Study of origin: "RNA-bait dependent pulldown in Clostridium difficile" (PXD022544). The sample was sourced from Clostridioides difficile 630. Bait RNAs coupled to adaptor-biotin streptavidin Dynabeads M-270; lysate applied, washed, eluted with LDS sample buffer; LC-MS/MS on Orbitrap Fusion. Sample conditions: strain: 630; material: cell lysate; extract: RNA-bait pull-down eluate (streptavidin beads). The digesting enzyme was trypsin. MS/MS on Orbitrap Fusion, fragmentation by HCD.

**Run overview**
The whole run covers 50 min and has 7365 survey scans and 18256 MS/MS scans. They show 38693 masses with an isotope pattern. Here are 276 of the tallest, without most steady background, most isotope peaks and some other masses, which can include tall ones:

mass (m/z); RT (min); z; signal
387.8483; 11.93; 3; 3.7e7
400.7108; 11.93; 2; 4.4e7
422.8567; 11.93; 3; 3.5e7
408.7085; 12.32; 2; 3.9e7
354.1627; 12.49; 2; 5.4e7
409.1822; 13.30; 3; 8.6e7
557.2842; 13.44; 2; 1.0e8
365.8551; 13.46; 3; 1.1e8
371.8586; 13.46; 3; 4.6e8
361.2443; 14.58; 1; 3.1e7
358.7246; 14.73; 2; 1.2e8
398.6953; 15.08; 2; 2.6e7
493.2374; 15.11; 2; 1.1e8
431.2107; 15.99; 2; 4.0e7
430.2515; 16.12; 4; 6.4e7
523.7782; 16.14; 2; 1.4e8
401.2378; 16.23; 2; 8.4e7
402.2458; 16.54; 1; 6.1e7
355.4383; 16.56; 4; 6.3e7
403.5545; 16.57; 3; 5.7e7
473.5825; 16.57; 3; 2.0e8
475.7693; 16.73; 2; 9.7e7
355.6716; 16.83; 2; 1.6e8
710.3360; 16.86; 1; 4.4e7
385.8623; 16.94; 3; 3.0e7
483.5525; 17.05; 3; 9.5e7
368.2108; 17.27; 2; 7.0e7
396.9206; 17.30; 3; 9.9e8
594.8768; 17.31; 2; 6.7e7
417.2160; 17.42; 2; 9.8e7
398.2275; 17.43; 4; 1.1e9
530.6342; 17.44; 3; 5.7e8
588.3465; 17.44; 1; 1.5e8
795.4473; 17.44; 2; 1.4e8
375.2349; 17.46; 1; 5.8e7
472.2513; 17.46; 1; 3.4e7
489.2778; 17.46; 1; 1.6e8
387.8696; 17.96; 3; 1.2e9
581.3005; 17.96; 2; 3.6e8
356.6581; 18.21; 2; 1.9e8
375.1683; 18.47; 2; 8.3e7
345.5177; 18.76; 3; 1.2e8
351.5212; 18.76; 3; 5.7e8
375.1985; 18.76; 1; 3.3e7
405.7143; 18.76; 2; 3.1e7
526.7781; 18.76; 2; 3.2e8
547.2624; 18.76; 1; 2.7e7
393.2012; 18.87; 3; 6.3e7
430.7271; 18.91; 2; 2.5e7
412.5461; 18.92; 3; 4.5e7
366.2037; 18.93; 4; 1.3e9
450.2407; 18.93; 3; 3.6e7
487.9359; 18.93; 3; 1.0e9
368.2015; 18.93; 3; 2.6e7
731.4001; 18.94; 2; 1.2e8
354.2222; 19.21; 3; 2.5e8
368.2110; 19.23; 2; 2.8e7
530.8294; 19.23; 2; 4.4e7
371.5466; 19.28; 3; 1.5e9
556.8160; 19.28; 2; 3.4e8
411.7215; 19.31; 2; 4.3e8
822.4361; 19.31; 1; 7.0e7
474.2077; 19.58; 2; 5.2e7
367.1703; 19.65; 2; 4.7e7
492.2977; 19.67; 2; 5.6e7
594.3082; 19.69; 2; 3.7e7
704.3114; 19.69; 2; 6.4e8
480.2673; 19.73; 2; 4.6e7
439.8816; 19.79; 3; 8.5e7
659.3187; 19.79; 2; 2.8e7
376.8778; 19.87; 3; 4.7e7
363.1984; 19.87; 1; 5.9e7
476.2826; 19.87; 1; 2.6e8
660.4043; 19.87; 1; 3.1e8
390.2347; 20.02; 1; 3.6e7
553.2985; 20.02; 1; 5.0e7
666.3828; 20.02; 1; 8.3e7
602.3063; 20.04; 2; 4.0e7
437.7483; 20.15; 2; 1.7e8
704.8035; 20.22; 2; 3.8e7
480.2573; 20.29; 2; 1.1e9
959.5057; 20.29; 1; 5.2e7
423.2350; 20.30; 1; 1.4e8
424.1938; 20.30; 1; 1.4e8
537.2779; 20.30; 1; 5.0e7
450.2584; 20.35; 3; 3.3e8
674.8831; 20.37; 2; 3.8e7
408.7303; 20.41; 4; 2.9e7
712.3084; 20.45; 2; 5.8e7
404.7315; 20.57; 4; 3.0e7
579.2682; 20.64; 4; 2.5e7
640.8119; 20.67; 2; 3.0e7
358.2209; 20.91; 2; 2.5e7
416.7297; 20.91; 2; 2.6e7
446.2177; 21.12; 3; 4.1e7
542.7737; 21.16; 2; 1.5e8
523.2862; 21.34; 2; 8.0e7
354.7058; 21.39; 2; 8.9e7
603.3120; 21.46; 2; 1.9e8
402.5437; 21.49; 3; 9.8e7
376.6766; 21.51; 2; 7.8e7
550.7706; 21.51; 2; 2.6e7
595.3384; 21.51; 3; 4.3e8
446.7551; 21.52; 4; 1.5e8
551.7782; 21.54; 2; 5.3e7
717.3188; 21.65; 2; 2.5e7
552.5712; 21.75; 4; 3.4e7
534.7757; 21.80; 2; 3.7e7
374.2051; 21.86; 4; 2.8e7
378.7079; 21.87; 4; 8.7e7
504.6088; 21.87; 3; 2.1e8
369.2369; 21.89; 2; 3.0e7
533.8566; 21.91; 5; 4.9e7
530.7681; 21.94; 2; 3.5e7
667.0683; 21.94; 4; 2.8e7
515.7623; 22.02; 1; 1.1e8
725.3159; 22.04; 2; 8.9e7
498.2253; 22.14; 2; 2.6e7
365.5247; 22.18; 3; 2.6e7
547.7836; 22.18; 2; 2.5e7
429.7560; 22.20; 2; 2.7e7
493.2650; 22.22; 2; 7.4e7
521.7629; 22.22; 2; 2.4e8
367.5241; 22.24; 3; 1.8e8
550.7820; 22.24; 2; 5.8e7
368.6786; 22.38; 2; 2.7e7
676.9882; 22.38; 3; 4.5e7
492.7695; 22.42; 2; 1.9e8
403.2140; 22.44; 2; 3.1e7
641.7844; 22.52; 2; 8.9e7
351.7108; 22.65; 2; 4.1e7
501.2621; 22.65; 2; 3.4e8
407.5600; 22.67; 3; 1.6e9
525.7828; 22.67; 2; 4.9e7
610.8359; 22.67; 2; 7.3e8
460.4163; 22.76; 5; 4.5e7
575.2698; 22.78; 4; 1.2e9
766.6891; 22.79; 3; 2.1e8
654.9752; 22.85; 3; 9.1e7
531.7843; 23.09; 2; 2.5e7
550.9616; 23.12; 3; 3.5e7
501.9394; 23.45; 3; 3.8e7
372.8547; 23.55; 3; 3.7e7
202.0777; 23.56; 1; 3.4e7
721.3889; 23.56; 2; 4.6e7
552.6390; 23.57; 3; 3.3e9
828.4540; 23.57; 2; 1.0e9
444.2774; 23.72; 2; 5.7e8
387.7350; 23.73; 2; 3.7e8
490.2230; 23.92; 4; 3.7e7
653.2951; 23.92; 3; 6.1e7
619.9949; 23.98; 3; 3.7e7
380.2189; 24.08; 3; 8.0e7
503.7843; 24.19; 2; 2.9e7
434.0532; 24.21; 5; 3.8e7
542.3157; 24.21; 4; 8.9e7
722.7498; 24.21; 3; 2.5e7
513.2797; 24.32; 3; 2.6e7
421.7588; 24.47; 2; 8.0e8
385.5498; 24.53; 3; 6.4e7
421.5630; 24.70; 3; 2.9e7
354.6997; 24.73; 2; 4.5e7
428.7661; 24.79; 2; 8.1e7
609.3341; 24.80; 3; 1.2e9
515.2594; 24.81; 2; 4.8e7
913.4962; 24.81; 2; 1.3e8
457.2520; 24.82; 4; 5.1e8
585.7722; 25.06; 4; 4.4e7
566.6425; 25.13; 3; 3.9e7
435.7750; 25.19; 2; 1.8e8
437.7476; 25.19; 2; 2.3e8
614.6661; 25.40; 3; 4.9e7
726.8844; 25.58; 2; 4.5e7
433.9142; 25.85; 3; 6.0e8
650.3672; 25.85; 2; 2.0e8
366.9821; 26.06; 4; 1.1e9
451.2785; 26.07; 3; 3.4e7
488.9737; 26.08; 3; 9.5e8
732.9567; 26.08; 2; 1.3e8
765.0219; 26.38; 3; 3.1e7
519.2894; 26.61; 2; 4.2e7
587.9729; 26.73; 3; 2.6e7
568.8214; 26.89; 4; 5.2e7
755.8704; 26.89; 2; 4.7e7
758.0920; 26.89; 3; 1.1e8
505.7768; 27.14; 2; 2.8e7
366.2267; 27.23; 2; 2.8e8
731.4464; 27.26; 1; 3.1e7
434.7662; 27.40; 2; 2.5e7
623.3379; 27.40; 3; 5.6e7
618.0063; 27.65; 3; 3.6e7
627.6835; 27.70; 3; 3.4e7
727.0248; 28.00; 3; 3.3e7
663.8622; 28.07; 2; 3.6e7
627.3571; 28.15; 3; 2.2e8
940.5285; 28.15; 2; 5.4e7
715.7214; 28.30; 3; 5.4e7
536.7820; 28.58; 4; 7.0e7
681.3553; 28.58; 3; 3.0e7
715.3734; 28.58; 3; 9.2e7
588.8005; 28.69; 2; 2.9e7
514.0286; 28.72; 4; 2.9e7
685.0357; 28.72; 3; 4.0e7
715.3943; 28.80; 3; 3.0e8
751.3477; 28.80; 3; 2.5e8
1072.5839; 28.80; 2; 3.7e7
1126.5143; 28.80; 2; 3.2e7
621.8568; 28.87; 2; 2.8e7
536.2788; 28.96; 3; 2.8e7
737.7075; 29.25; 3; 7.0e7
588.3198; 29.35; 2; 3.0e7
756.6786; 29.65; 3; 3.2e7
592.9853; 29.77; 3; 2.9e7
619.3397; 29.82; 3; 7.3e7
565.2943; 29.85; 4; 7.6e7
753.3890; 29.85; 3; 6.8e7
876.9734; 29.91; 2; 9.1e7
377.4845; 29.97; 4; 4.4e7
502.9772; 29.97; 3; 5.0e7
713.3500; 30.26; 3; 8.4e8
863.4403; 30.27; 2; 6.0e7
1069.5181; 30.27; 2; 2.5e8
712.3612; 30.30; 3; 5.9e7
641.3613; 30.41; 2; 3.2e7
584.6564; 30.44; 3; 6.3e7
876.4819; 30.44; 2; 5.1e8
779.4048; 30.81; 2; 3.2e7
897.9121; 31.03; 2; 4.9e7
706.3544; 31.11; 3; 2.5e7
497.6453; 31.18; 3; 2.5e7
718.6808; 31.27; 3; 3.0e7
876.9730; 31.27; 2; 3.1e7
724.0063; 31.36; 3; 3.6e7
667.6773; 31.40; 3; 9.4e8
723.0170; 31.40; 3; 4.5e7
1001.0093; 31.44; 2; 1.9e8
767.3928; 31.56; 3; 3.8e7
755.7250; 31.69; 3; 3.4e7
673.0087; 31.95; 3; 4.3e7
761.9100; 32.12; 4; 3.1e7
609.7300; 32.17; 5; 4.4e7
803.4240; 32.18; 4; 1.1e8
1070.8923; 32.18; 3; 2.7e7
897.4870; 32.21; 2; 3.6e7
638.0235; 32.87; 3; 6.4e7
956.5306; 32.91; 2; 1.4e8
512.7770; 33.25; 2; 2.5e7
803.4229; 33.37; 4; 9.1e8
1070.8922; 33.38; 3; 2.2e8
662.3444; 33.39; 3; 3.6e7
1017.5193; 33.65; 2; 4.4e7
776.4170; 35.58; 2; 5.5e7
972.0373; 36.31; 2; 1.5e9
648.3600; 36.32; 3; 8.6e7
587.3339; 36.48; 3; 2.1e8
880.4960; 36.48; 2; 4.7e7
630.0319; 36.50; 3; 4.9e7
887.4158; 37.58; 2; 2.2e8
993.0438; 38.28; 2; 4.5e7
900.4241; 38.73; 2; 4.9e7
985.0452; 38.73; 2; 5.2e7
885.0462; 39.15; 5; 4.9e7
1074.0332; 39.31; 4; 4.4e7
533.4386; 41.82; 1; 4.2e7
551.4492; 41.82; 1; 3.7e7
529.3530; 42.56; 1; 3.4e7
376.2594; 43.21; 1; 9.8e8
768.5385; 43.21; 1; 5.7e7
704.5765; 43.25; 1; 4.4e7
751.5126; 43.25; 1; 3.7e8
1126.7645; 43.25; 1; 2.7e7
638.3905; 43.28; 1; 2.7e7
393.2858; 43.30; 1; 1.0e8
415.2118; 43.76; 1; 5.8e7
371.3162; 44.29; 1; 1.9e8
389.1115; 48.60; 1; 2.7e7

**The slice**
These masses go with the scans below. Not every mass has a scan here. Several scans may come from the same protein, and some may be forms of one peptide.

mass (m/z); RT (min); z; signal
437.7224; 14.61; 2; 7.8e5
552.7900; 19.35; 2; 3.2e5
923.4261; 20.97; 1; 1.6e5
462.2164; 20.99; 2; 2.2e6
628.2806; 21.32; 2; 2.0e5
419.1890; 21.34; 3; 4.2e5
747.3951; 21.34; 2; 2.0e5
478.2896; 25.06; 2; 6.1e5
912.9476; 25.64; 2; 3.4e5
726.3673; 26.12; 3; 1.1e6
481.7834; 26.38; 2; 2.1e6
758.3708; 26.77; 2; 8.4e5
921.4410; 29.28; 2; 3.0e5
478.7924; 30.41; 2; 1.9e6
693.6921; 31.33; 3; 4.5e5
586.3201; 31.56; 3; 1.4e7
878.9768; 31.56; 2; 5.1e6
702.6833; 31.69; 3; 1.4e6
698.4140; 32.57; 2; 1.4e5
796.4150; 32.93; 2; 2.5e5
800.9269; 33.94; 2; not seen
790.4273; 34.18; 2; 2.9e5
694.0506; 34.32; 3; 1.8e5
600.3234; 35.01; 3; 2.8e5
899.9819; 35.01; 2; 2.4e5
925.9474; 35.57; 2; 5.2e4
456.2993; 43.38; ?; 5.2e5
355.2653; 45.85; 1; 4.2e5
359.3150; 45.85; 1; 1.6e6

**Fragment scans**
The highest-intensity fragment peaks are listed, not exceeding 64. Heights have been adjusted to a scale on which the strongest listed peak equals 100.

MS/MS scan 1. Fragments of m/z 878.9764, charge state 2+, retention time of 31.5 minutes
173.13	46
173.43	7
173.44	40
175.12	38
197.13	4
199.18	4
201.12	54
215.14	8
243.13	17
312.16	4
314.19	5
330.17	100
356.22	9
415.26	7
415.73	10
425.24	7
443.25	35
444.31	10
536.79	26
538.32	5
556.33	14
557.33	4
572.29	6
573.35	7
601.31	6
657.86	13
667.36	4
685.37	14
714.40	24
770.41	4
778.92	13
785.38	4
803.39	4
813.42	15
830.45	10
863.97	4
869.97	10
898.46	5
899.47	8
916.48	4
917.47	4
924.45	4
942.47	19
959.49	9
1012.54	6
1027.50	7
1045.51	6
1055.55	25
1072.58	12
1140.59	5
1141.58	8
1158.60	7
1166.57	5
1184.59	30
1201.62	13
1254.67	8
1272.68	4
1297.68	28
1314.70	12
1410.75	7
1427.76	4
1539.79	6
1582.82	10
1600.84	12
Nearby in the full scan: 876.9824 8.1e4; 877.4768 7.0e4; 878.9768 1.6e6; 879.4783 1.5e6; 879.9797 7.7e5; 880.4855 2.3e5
Explained peaks: a2 173.13, y1 175.12, b2 201.12, internal-LE-CO 215.14, internal-LE 243.13, b3-H2O 312.16, y2-NH3 314.19, b3 330.17, internal-LEI 356.22, a4 415.26, b4-H2O 425.24, b4 443.25, y8^2+ 536.79, b5-H2O 538.32, b5 556.33, y4 573.35, y9^2+ 601.31, y10^2+ 657.86, b6-H2O 667.36, b6 685.37, y11^2+ 714.40, y12-NH3^2+ 770.41, y12^2+ 778.92, y6-NH3 813.42, y6 830.45, prec-H2O^2+ 869.97, y7-NH3 942.47, y7 959.49, b9 1055.55, y8 1072.58, b10 1184.59, y9 1201.62, y10-NH3 1297.68, y10 1314.70, y11-NH3 1410.75, y12-NH3 1539.79, b13 1582.82
Rank 1: SLEILELEQEEIRR - 99%
Source protein: Tetracycline resistance protein Tn5397 (tetM, Q188V1)

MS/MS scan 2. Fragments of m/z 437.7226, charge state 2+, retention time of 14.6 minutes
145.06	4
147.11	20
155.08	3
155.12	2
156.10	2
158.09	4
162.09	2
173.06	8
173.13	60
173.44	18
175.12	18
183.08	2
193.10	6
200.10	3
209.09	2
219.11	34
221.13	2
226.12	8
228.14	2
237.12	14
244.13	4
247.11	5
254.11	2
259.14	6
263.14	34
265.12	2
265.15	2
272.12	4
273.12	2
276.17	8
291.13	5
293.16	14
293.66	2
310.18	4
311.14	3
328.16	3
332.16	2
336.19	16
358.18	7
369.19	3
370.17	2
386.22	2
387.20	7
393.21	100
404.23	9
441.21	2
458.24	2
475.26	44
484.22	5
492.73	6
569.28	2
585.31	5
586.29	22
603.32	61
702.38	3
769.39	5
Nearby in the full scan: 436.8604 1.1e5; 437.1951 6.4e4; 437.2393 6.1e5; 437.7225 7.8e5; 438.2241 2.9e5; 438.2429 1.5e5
Explained peaks: a2 145.06, y1-NH3 158.09, b2 173.06, y1 175.12, a3 244.13, b3-H2O 254.11, y2-NH3 259.14, b3 272.12, y2 276.17, y5-H2O^2+ 293.16, internal-QAQ 328.16, y3-H2O 386.22, y3-NH3 387.20, y3 404.23, y4-NH3 458.24, y4 475.26, y5-H2O 585.31, y5-NH3 586.29, y5 603.32, y6 702.38
Rank 1: DGVQAQTR - 99%
Source protein: Tetracycline resistance protein Tn5397 (tetM, Q188V1)

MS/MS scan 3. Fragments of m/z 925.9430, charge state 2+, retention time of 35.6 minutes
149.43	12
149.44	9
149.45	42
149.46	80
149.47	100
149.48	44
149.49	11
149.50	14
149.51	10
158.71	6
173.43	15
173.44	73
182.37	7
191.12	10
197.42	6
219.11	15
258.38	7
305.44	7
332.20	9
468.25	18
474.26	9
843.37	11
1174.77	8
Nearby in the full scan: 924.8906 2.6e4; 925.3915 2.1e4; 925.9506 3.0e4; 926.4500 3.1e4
Explained peaks: no ion series assigned
Rank 1: unidentified

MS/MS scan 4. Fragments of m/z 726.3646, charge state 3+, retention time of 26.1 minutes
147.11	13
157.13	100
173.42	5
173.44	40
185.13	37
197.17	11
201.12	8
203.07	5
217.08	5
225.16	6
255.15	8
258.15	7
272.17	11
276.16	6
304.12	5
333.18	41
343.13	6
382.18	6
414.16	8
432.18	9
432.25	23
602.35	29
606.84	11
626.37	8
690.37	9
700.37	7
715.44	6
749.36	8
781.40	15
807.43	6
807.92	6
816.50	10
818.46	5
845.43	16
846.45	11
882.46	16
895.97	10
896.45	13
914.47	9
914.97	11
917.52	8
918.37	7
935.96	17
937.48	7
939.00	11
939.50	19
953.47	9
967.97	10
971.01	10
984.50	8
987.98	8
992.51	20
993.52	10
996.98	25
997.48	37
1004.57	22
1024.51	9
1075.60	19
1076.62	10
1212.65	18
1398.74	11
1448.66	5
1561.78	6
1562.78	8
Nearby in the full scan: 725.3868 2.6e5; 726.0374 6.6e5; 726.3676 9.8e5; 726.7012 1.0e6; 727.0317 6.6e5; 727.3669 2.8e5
Explained peaks: y1 147.11, a2 157.13, b2 185.13, internal-LS 201.12, internal-SD 203.07, internal-DT 217.08, y2-H2O 258.15, y2 276.16, internal-SDT 304.12, y3 333.18, y4 432.25, y6 602.35, y12^2+ 606.84, y7 715.44, y15^2+ 781.40, y16-H2O^2+ 807.92, y8 816.50, y17^2+ 845.43, y18^2+ 895.97, y9 917.52, y19^2+ 953.47, y20-H2O^2+ 987.98, y20^2+ 996.98, y20^2+ isotope 997.48, y10 1004.57, y11 1075.60, y12 1212.65, y14 1398.74, y15 1561.78, y15 isotope 1562.78
Rank 1: ALSDTGAYGEHASTTIGLVGEK - 99%
Source protein: Xanthine dehydrogenase subunit XdhD,molybdopterin-binding (XdhD, Q188G6)

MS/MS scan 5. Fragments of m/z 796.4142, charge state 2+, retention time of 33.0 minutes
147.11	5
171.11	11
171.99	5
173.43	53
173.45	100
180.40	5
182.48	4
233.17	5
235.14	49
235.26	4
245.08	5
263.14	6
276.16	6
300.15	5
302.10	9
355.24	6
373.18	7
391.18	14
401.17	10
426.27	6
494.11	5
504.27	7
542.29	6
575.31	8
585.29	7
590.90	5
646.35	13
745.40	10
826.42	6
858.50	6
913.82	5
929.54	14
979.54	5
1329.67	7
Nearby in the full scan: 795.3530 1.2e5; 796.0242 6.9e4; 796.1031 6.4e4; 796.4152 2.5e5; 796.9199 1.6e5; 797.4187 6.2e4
Explained peaks: y1 147.11, a2 235.14, b2 263.14, y2 276.16, internal-GDE 302.10, internal-AIVA 355.24, y3-H2O 373.18, y3 391.18, internal-VGDE 401.17, y4 504.27, y5 575.31, y6 646.35, y7 745.40, y8 858.50, y9 929.54, y13 1329.67
Rank 1: YVGDEVAIVAAIDEK - 99%
Source protein: Xanthine dehydrogenase subunit XdhD,molybdopterin-binding (XdhD, Q188G6)

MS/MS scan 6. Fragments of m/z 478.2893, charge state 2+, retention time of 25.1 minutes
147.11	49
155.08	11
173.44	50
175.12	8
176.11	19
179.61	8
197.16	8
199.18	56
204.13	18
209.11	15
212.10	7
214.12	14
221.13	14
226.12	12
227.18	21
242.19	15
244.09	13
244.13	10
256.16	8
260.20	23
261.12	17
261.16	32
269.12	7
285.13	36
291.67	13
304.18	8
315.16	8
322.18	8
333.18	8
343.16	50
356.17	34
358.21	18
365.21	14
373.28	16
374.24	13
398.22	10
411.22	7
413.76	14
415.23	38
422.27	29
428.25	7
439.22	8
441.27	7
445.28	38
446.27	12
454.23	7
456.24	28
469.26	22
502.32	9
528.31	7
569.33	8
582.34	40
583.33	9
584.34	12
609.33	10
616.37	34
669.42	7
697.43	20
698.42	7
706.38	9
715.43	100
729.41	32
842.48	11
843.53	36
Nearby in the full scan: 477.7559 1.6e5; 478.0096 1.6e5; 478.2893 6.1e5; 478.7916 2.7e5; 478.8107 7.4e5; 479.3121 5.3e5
Explained peaks: y1 147.11, a2 199.18, b2 227.18, y2-NH3 244.13, y2 261.16, b5^2+ 291.67, internal-HAL 322.18, internal-FHA 356.17, y6^2+ 365.21, b3 374.24, internal-LFH 398.22, y4-NH3 428.25, y4 445.28, internal-LFHA 469.26, b5 582.34, y6 729.41, y7 842.48
Rank 1: ILFHALNK - 99%
Source protein: Tetracycline resistance protein Tn5397 (tetM, Q188V1)

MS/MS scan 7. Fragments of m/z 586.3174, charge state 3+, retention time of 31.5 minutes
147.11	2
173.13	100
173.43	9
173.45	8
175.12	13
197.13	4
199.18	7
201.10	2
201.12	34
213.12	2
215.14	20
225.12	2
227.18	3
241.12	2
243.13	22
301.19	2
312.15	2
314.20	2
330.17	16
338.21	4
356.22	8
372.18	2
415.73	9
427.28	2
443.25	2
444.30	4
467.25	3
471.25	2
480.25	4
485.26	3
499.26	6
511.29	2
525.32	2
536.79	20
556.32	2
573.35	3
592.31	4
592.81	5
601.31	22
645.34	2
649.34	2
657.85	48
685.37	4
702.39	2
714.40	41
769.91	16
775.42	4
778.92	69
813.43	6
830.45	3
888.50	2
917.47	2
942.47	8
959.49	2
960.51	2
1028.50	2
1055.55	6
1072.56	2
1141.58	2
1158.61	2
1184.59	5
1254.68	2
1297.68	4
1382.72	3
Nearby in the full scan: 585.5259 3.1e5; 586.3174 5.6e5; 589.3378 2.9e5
Same neutral mass as scan 1, in a different charge state and at about the same time. The peaks in common include scan 1's y6, y7, y8, y8^2+, y9^2+, y10^2+, y11^2+ and y12^2+.
Explained peaks: a2 173.13, y1 175.12, internal-IL-CO 199.18, b2 201.12, internal-LE-CO 215.14, internal-LE-H2O 225.12, internal-IL 227.18, internal-LE 243.13, b3-H2O 312.15, y2-NH3 314.20, b3 330.17, internal-LEI-H2O 338.21, internal-LEI 356.22, internal-ELE 372.18, y6^2+ 415.73, y3-NH3 427.28, b4 443.25, y3 444.30, y7-H2O^2+ 471.25, y7^2+ 480.25, internal-EILE 485.26, y8^2+ 536.79, y4 573.35, y9-H2O^2+ 592.31, y9-H2O^2+ isotope 592.81, y9^2+ 601.31, y10-NH3^2+ 649.34, y10^2+ 657.85, y5 702.39, y11^2+ 714.40, y12-H2O^2+ 769.91, y12^2+ 778.92, y6-NH3 813.43, y6 830.45, y7-NH3 942.47, y7 959.49, y8 1072.56, y10-NH3 1297.68
Rank 1: SLEILELEQEEIRR - 99%
Source protein: Tetracycline resistance protein Tn5397 (tetM, Q188V1)

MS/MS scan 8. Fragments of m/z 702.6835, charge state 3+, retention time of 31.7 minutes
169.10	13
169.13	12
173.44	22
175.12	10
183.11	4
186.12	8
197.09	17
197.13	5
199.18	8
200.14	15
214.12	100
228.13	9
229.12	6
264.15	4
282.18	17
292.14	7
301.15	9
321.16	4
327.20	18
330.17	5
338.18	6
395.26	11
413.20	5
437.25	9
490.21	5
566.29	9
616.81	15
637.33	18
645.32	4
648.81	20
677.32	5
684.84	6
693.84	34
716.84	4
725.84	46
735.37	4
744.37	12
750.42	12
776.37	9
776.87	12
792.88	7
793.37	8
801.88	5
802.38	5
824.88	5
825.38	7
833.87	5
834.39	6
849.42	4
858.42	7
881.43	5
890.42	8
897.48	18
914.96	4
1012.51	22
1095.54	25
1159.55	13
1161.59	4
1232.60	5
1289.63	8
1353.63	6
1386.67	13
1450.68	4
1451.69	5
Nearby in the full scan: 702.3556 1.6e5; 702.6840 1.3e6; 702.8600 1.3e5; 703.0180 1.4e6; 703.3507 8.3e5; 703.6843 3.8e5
Explained peaks: y1 175.12, a2 186.12, b2-NH3 197.09, internal-NI-CO 200.14, b2 214.12, internal-NI 228.13, internal-ID 229.12, internal-PGH 292.14, y2-NH3 321.16, b3 327.20, internal-IDT 330.17, y2 338.18, y3 437.25, y4 566.29, y10-CH4SO^2+ 616.81, y5 637.33, y11-CH4SO^2+ 645.32, y10^2+ 648.81, y11^2+ 677.32, y12-CH4SO^2+ 693.84, y12-H2O^2+ 716.84, y12^2+ 725.84, y13-CH4SO^2+ 744.37, y6 750.42, y13^2+ 776.37, y13^2+ isotope 776.87, y14-CH4SO^2+ 801.88, y14-CH4SO^2+ isotope 802.38, y14-H2O^2+ 824.88, y14-H2O^2+ isotope 825.38, y14^2+ 833.87, y15-CH4SO^2+ 858.42, y15^2+ 890.42, y7 897.48, y8 1012.51, y9-CH4SO 1095.54, y9 1159.55, y10-CH4SO 1232.60, y11-CH4SO 1289.63, y11 1353.63, y12-CH4SO 1386.67, y12 1450.68, b13-H2O 1451.69
Rank 1: VNIIDTPGHM[Oxidation]DFLAEVYR - 99%
Source protein: Tetracycline resistance protein Tn5397 (tetM, Q188V1)

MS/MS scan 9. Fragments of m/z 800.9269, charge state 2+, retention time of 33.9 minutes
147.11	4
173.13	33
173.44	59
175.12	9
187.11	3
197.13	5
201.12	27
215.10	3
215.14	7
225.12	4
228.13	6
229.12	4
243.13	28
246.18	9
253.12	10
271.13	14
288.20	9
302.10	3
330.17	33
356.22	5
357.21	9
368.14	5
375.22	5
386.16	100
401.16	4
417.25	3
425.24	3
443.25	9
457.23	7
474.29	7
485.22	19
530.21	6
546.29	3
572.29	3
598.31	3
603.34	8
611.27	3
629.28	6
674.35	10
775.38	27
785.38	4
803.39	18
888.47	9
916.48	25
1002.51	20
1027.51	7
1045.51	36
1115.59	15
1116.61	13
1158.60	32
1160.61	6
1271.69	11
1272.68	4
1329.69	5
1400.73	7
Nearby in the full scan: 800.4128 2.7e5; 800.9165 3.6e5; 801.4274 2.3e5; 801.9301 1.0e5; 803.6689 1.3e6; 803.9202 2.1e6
Compared with scan 7, this peptide measures about 156.09 Da lighter. Recurring here: that scan's b2, b3, b4 and y1. Moved by the same mass: that scan's y4 to 417.25 (y3 here), y6 to 674.35 (y5 here), y7 to 803.39 (y6 here), y8 to 916.48 (y7 here).
Explained peaks: a2 173.13, y1 175.12, b2 201.12, y2 288.20, b3 330.17, internal-LEI 356.22, y3 417.25, b4-H2O 425.24, b4 443.25, y4 546.29, y5 674.35, y6-H2O 785.38, y6 803.39, y7 916.48, y8-H2O 1027.51, y8 1045.51, y9 1158.60, y10 1271.69, y11 1400.73
Rank 1: SLEILELEQEEIR - 99%
Source protein: Tetracycline resistance protein Tn5397 (tetM, Q188V1)

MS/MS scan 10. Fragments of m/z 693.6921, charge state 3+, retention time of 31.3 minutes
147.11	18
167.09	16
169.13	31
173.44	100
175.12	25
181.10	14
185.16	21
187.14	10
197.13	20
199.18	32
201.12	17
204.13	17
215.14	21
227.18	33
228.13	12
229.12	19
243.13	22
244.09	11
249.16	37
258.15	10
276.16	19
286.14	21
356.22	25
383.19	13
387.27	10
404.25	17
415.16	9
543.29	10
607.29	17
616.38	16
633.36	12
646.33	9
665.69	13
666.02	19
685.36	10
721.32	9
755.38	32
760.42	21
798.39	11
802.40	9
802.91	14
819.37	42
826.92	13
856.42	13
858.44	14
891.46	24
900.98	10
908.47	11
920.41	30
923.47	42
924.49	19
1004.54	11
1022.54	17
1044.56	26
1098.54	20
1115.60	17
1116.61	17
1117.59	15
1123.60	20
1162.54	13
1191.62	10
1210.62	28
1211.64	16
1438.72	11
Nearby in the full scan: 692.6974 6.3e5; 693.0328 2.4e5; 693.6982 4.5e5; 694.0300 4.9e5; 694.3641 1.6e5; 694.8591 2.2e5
Explained peaks: y1 147.11, a2 201.12, b2 229.12, y2-H2O 258.15, y2 276.16, internal-GID 286.14, y3 404.25, internal-DQNG 415.16, y6 760.42, y7 923.47, y8-H2O 1004.54, y8 1022.54, y9 1123.60, y10 1210.62, y12 1438.72
Rank 1: IDQNGIDLSTVYQDIKEK - 99%
Source protein: Tetracycline resistance protein Tn5397 (tetM, Q188V1)

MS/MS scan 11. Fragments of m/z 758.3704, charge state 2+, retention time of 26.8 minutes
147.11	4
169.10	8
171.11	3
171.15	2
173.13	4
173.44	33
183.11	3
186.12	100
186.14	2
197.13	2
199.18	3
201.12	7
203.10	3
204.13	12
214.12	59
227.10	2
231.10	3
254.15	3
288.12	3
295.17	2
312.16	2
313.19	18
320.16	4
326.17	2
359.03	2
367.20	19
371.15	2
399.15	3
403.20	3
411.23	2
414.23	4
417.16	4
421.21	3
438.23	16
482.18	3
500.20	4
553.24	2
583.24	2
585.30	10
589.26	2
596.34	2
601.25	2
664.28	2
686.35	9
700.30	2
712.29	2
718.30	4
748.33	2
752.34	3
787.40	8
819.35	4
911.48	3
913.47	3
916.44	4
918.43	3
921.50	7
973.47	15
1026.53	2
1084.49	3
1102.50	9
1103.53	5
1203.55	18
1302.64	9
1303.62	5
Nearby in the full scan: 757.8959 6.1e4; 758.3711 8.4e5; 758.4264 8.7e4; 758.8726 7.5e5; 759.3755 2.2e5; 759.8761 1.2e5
Explained peaks: y1 147.11, internal-VT-CO 173.13, internal-VT-H2O 183.11, a2 186.12, internal-VT 201.12, internal-TT 203.10, y2 204.13, b2 214.12, internal-TEG 288.12, b3-H2O 295.17, b3 313.19, internal-TFA 320.16, y3 367.20, b4 414.23, internal-TEGE 417.16, y4-NH3 421.21, y4 438.23, y5 585.30, y6 686.35, y7 787.40, y8 916.44, y9 973.47, y10-H2O 1084.49, y10 1102.50, y11 1203.55
Rank 1: NVVTEGETTFAYGK - 99%
Source protein: Xanthine dehydrogenase subunit XdhD,molybdopterin-binding (XdhD, Q188G6)

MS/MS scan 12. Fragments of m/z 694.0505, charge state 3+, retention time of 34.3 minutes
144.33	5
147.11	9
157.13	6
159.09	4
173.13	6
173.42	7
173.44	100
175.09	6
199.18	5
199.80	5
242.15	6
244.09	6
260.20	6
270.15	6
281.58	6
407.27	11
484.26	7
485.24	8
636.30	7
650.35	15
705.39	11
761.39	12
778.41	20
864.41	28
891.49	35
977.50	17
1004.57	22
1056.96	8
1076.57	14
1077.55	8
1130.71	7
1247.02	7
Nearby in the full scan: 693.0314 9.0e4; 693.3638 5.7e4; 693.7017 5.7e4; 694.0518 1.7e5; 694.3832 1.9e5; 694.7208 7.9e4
Explained peaks: y1 147.11, internal-LQ 242.15, internal-NE 244.09, y2 260.20, y3 407.27, internal-LQNE 485.24, y5 650.35, y6-NH3 761.39, y6 778.41, b8 864.41, y7 891.49, b9 977.50, y8 1004.57, b10 1076.57
Rank 1: IDKAYSGEIVILQNEFLK - 99%
Source protein: Tetracycline resistance protein Tn5397 (tetM, Q188V1)

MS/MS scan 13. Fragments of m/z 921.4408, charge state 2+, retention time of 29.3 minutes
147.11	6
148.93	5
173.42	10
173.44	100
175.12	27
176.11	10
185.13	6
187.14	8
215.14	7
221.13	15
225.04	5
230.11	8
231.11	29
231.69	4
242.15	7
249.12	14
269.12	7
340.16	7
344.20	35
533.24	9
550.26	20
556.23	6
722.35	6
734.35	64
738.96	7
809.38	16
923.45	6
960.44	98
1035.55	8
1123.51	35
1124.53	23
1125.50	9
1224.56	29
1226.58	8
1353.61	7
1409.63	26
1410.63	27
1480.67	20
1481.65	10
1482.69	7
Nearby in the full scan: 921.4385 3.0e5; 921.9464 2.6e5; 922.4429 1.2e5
Explained peaks: y1 175.12, internal-LA 185.13, internal-TL-CO 187.14, internal-TL 215.14, a2 221.13, internal-QT 230.11, b2-H2O 231.11, internal-LAG 242.15, b2 249.12, b3-H2O 344.20, y4-NH3 533.24, y4 550.26, y6 734.35, y8 960.44, y9 1123.51, y10 1224.56, y12 1409.63, y12 isotope 1410.63, y13 1480.67
Rank 1: FTLAGQTYPEPSPYDR - 99%
Source protein: Xanthine dehydrogenase subunit XdhD,molybdopterin-binding (XdhD, Q188G6)

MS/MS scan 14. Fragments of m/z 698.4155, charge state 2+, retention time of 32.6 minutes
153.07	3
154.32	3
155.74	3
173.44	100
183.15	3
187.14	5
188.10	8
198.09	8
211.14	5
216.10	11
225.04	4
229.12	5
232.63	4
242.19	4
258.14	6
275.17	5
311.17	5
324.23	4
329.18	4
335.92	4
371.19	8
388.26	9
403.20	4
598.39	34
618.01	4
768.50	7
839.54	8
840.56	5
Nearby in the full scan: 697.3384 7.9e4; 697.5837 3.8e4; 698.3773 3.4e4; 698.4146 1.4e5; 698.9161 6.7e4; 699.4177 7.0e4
Explained peaks: a2 188.10, b2-H2O 198.09, b2 216.10, y2-NH3 258.14, y2 275.17, b3-H2O 311.17, b3 329.18, internal-DLAA 371.19, y3 388.26, y5 598.39, y7 768.50, y8 839.54
Rank 1: NTLDLAAVPIIQK - 99%
Source protein: Phospho-2-dehydro-3-deoxyheptonate aldolase (aroF, Q18BX3)

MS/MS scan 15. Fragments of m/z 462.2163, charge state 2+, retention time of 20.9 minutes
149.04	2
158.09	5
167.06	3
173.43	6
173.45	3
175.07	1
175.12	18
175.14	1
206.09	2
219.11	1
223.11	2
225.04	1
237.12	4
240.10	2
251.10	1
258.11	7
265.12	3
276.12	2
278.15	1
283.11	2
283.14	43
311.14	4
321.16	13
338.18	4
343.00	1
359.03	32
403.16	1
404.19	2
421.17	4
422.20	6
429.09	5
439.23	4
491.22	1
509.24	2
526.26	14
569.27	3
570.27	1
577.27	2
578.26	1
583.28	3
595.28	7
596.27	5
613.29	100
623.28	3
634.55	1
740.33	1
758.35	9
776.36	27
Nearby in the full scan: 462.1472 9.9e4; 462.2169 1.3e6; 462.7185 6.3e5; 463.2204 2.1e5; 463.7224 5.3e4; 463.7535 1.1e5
Explained peaks: y1-NH3 158.09, internal-SS 175.07, y1 175.12, internal-YS-CO 223.11, internal-TY-CO 237.12, internal-YS 251.10, internal-SST-H2O 258.11, internal-TY 265.12, internal-SST 276.12, a2 283.14, b2 311.14, y2-NH3 321.16, y2 338.18, y3-NH3 422.20, y3 439.23, y4-NH3 509.24, y4 526.26, y5-H2O 595.28, y5-NH3 596.27, y5 613.29, y6-H2O 758.35, y6 776.36
Rank 1: FYSSTYR - 99%
Source protein: Tetracycline resistance protein Tn5397 (tetM, Q188V1)

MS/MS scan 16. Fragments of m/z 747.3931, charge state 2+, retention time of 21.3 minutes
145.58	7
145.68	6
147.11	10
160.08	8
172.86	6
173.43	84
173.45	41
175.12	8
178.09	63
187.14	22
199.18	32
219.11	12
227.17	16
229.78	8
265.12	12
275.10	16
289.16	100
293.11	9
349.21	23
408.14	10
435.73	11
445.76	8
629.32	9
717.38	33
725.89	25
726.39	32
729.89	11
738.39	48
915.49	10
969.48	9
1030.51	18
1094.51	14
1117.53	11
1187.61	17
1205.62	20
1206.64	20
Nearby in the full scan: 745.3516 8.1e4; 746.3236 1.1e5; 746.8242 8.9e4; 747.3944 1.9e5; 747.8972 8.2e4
Explained peaks: no ion series assigned
Rank 1: no confident match

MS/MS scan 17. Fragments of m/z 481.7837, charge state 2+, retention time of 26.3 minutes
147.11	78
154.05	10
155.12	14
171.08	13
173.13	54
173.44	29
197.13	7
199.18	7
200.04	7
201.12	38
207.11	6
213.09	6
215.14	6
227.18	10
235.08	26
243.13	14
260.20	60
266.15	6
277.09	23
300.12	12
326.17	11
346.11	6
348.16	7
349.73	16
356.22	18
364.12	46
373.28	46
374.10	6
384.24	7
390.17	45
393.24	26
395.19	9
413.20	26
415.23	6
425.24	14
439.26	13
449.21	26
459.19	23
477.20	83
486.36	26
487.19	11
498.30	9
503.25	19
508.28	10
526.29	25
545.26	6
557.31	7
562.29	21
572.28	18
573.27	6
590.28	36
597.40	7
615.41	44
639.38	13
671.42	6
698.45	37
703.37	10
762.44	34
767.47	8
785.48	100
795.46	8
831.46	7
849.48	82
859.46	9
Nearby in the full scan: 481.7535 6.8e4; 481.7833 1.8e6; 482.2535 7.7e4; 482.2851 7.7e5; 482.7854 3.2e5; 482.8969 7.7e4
Explained peaks: y1 147.11, a2 173.13, internal-II-CO 199.18, b2 201.12, internal-EI-CO 215.14, internal-II 227.18, internal-SM[Oxidation] 235.08, internal-EI 243.13, y2 260.20, internal-M[Oxidation]E 277.09, internal-SM[Oxidation]E-H2O 346.11, b3 348.16, internal-EII 356.22, internal-SM[Oxidation]E 364.12, y3 373.28, internal-M[Oxidation]EI 390.17, y7-CH4SO^2+ 393.24, b4-CH4SO 413.20, y7^2+ 425.24, a4 449.21, b4-H2O 459.19, b4 477.20, y4 486.36, internal-M[Oxidation]EII 503.25, b5-CH4SO 526.29, a5 562.29, b5-H2O 572.28, b5 590.28, y5-H2O 597.40, y5 615.41, b6-CH4SO 639.38, y6-CH4SO 698.45, b6 703.37, y6 762.44, y7-CH4SO 785.48, y7-H2O 831.46, y7 849.48
Rank 1: LSM[Oxidation]EIIIK - 99%
Source protein: Tetracycline resistance protein Tn5397 (tetM, Q188V1)

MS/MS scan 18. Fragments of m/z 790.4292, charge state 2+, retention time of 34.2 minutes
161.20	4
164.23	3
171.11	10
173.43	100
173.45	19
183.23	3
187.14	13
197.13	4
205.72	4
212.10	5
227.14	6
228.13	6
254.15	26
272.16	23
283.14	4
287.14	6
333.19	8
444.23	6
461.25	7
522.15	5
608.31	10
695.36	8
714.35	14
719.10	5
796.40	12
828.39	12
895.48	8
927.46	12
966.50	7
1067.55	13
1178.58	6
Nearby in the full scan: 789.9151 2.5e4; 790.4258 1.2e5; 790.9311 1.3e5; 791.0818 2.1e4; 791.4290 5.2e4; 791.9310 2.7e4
Explained peaks: b2 171.11, b3-H2O 254.15, b3 272.16, y2 333.19, y3-NH3 444.23, y3 461.25, y4 608.31, y5 695.36, y6 796.40, y7 895.48, y8 966.50, y9 1067.55, y10-NH3 1178.58
Rank 1: GITIQTAVTSFQWK - 99%
Source protein: Tetracycline resistance protein Tn5397 (tetM, Q188V1)

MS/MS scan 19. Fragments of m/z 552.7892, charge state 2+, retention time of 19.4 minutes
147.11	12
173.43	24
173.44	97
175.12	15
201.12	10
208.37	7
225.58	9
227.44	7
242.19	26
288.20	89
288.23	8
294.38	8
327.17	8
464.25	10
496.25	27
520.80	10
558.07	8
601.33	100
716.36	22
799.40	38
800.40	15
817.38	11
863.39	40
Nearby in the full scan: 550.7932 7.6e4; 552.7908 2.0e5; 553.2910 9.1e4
Explained peaks: y1 175.12, b2 242.19, y2 288.20, y8-CH4SO^2+ 464.25, y8^2+ 496.25, y5 601.33, y6 716.36, b7 817.38, y7 863.39
Rank 1: LKM[Oxidation]DPTDLR - 99%
Source protein: Xanthine dehydrogenase subunit XdhD,molybdopterin-binding (XdhD, Q188G6)

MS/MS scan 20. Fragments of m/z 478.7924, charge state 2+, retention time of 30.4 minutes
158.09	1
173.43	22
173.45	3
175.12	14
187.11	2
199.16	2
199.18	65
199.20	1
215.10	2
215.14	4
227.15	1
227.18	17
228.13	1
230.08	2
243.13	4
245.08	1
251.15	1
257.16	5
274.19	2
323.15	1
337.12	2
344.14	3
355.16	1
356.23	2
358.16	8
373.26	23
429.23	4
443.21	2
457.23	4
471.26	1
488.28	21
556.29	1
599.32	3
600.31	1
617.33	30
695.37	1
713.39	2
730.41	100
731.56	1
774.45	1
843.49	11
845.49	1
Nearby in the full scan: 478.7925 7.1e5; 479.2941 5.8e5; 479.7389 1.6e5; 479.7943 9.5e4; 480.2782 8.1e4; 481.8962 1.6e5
Explained peaks: y1-NH3 158.09, y1 175.12, internal-DV-CO 187.11, a2 199.18, internal-DV 215.10, internal-LE-CO 215.14, b2 227.18, internal-LE 243.13, internal-ED 245.08, y2-NH3 257.16, y2 274.19, internal-EDV 344.14, y3-NH3 356.23, internal-LED 358.16, y3 373.26, internal-EDVV 443.21, internal-LEDV 457.23, y4-NH3 471.26, y4 488.28, y5-H2O 599.32, y5 617.33, y6-NH3 713.39, y6 730.41, y7 843.49
Rank 1: LILEDVVR - 99%
Source protein: Xanthine dehydrogenase subunit XdhD,molybdopterin-binding (XdhD, Q188G6)

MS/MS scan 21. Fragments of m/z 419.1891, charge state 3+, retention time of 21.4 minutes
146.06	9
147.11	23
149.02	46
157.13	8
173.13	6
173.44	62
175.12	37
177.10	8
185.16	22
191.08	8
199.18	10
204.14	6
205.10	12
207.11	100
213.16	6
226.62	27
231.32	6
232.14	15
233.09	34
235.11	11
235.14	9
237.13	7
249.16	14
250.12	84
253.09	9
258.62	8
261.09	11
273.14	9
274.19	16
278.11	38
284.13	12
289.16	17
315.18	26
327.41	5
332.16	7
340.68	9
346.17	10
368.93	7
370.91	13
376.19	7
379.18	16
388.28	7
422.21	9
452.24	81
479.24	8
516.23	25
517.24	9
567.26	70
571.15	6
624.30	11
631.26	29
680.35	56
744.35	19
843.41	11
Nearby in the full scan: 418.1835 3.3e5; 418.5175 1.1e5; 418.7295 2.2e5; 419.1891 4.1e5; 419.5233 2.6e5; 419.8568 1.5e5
Explained peaks: y1 175.12, a2 207.11, y4-CH4SO^2+ 226.62, y2 232.14, b2 235.11, y4^2+ 258.62, y3-CH4SO 315.18, y3 379.18, y4-CH4SO 452.24, y4 516.23, y5-CH4SO 567.26, y5 631.26, y6-CH4SO 680.35, y6 744.35, y7-CH4SO 843.41
Rank 1: AYNYLDHM[Oxidation]GR - 98%
Source protein: Xanthine dehydrogenase subunit XdhD,molybdopterin-binding (XdhD, Q188G6)

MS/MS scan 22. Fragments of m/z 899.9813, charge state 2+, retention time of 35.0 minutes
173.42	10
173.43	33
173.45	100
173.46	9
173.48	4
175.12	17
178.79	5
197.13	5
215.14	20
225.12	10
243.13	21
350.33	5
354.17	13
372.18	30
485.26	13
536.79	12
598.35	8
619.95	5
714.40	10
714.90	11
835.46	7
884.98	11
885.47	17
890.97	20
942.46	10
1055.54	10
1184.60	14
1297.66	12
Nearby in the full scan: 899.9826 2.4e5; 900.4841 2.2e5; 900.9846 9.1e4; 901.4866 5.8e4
Against scan 1, this peptide measures about 42.01 Da heavier. The peaks in common include that scan's y1, y8^2+ and y11^2+. Shifted by that mass: scan 1's b2 to 243.13, b3 to 372.18, b4 to 485.26, b5 to 598.35.
Explained peaks: y1 175.12, a2 215.14, b2-H2O 225.12, b2 243.13, b3-H2O 354.17, b3 372.18, b4 485.26, y8^2+ 536.79, b5 598.35, y11^2+ 714.40, y11^2+ isotope 714.90, y13^2+ 835.46, prec-H2O^2+ 890.97, y7-NH3 942.46, y8-NH3 1055.54, y9-NH3 1184.60, y10-NH3 1297.66
Rank 1: [Acetyl]-SLEILELEQEEIRR - 90%
Source protein: Tetracycline resistance protein Tn5397 (tetM, Q188V1)

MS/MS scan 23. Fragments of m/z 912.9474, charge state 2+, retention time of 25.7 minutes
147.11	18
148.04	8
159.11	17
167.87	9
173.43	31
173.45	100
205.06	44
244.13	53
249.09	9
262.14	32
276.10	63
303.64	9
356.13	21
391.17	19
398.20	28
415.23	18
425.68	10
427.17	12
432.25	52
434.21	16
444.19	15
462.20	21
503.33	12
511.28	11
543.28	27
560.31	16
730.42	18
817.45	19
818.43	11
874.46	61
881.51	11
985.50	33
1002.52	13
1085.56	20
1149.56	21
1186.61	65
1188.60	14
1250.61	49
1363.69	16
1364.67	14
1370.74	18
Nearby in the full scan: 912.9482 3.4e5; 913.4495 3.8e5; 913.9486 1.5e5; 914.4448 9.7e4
Explained peaks: y1 147.11, a2 159.11, internal-GM[Oxidation] 205.06, b3 244.13, internal-TM[Oxidation] 249.09, y2 262.14, internal-M[Oxidation]Q 276.10, b4 391.17, b5-CH4SO 398.20, y4 432.25, b5-H2O 444.19, b5 462.20, y5-NH3 543.28, y5 560.31, y8 817.45, y9 874.46, y10-NH3 985.50, y10 1002.52, y11-CH4SO 1085.56, y11 1149.56, y12-CH4SO 1186.61, y12 1250.61, y13 1363.69
Rank 1: SVGM[Oxidation]AITM[Oxidation]QGSGIQGLDK - 99%
Source protein: Xanthine dehydrogenase subunit XdhD,molybdopterin-binding (XdhD, Q188G6)

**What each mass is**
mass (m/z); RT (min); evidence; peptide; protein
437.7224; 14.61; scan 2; DGVQAQTR; tetM
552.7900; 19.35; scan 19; LKM[Oxidation]DPTDLR; XdhD
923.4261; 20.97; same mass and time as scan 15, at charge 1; FYSSTYR; tetM
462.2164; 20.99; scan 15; FYSSTYR; tetM
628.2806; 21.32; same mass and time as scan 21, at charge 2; AYNYLDHM[Oxidation]GR; XdhD
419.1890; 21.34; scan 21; AYNYLDHM[Oxidation]GR; XdhD
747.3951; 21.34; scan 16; unlabelled; -
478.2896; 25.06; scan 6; ILFHALNK; tetM
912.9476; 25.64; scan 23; SVGM[Oxidation]AITM[Oxidation]QGSGIQGLDK; XdhD
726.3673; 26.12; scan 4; ALSDTGAYGEHASTTIGLVGEK; XdhD
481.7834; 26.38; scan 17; LSM[Oxidation]EIIIK; tetM
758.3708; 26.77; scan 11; NVVTEGETTFAYGK; XdhD
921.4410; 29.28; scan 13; FTLAGQTYPEPSPYDR; XdhD
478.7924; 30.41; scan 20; LILEDVVR; XdhD
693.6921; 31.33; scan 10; IDQNGIDLSTVYQDIKEK; tetM
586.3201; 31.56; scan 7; SLEILELEQEEIRR; tetM
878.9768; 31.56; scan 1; SLEILELEQEEIRR; tetM
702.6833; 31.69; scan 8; VNIIDTPGHM[Oxidation]DFLAEVYR; tetM
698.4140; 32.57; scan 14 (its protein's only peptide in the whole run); NTLDLAAVPIIQK; aroF (rests on one peptide)
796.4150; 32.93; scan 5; YVGDEVAIVAAIDEK; XdhD
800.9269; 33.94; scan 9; SLEILELEQEEIR; tetM
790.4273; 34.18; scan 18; GITIQTAVTSFQWK; tetM
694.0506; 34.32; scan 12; IDKAYSGEIVILQNEFLK; tetM
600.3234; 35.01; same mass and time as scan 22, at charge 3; [Acetyl]-SLEILELEQEEIRR; tetM
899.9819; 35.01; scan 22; [Acetyl]-SLEILELEQEEIRR; tetM
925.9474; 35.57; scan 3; unlabelled; -
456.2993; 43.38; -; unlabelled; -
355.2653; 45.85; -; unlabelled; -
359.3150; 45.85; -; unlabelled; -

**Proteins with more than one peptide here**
- Scans 1, 2, 6, 7, 8, 9, 10, 12, 15, 17, 18 and 22: 10 peptides of Tetracycline resistance protein Tn5397 (tetM, Q188V1). These scans cover residues 53-66, 70-87, 103-118, 130-155, 194-207, 238-244 and 305-322 of its 639 residues.
- Scans 4, 5, 11, 13, 19, 20, 21 and 23: 8 peptides of Xanthine dehydrogenase subunit XdhD,molybdopterin-binding (XdhD, Q188G6). These scans cover residues 75-113, 205-214, 316-337, 388-396, 399-412 and 448-465 of its 754 residues.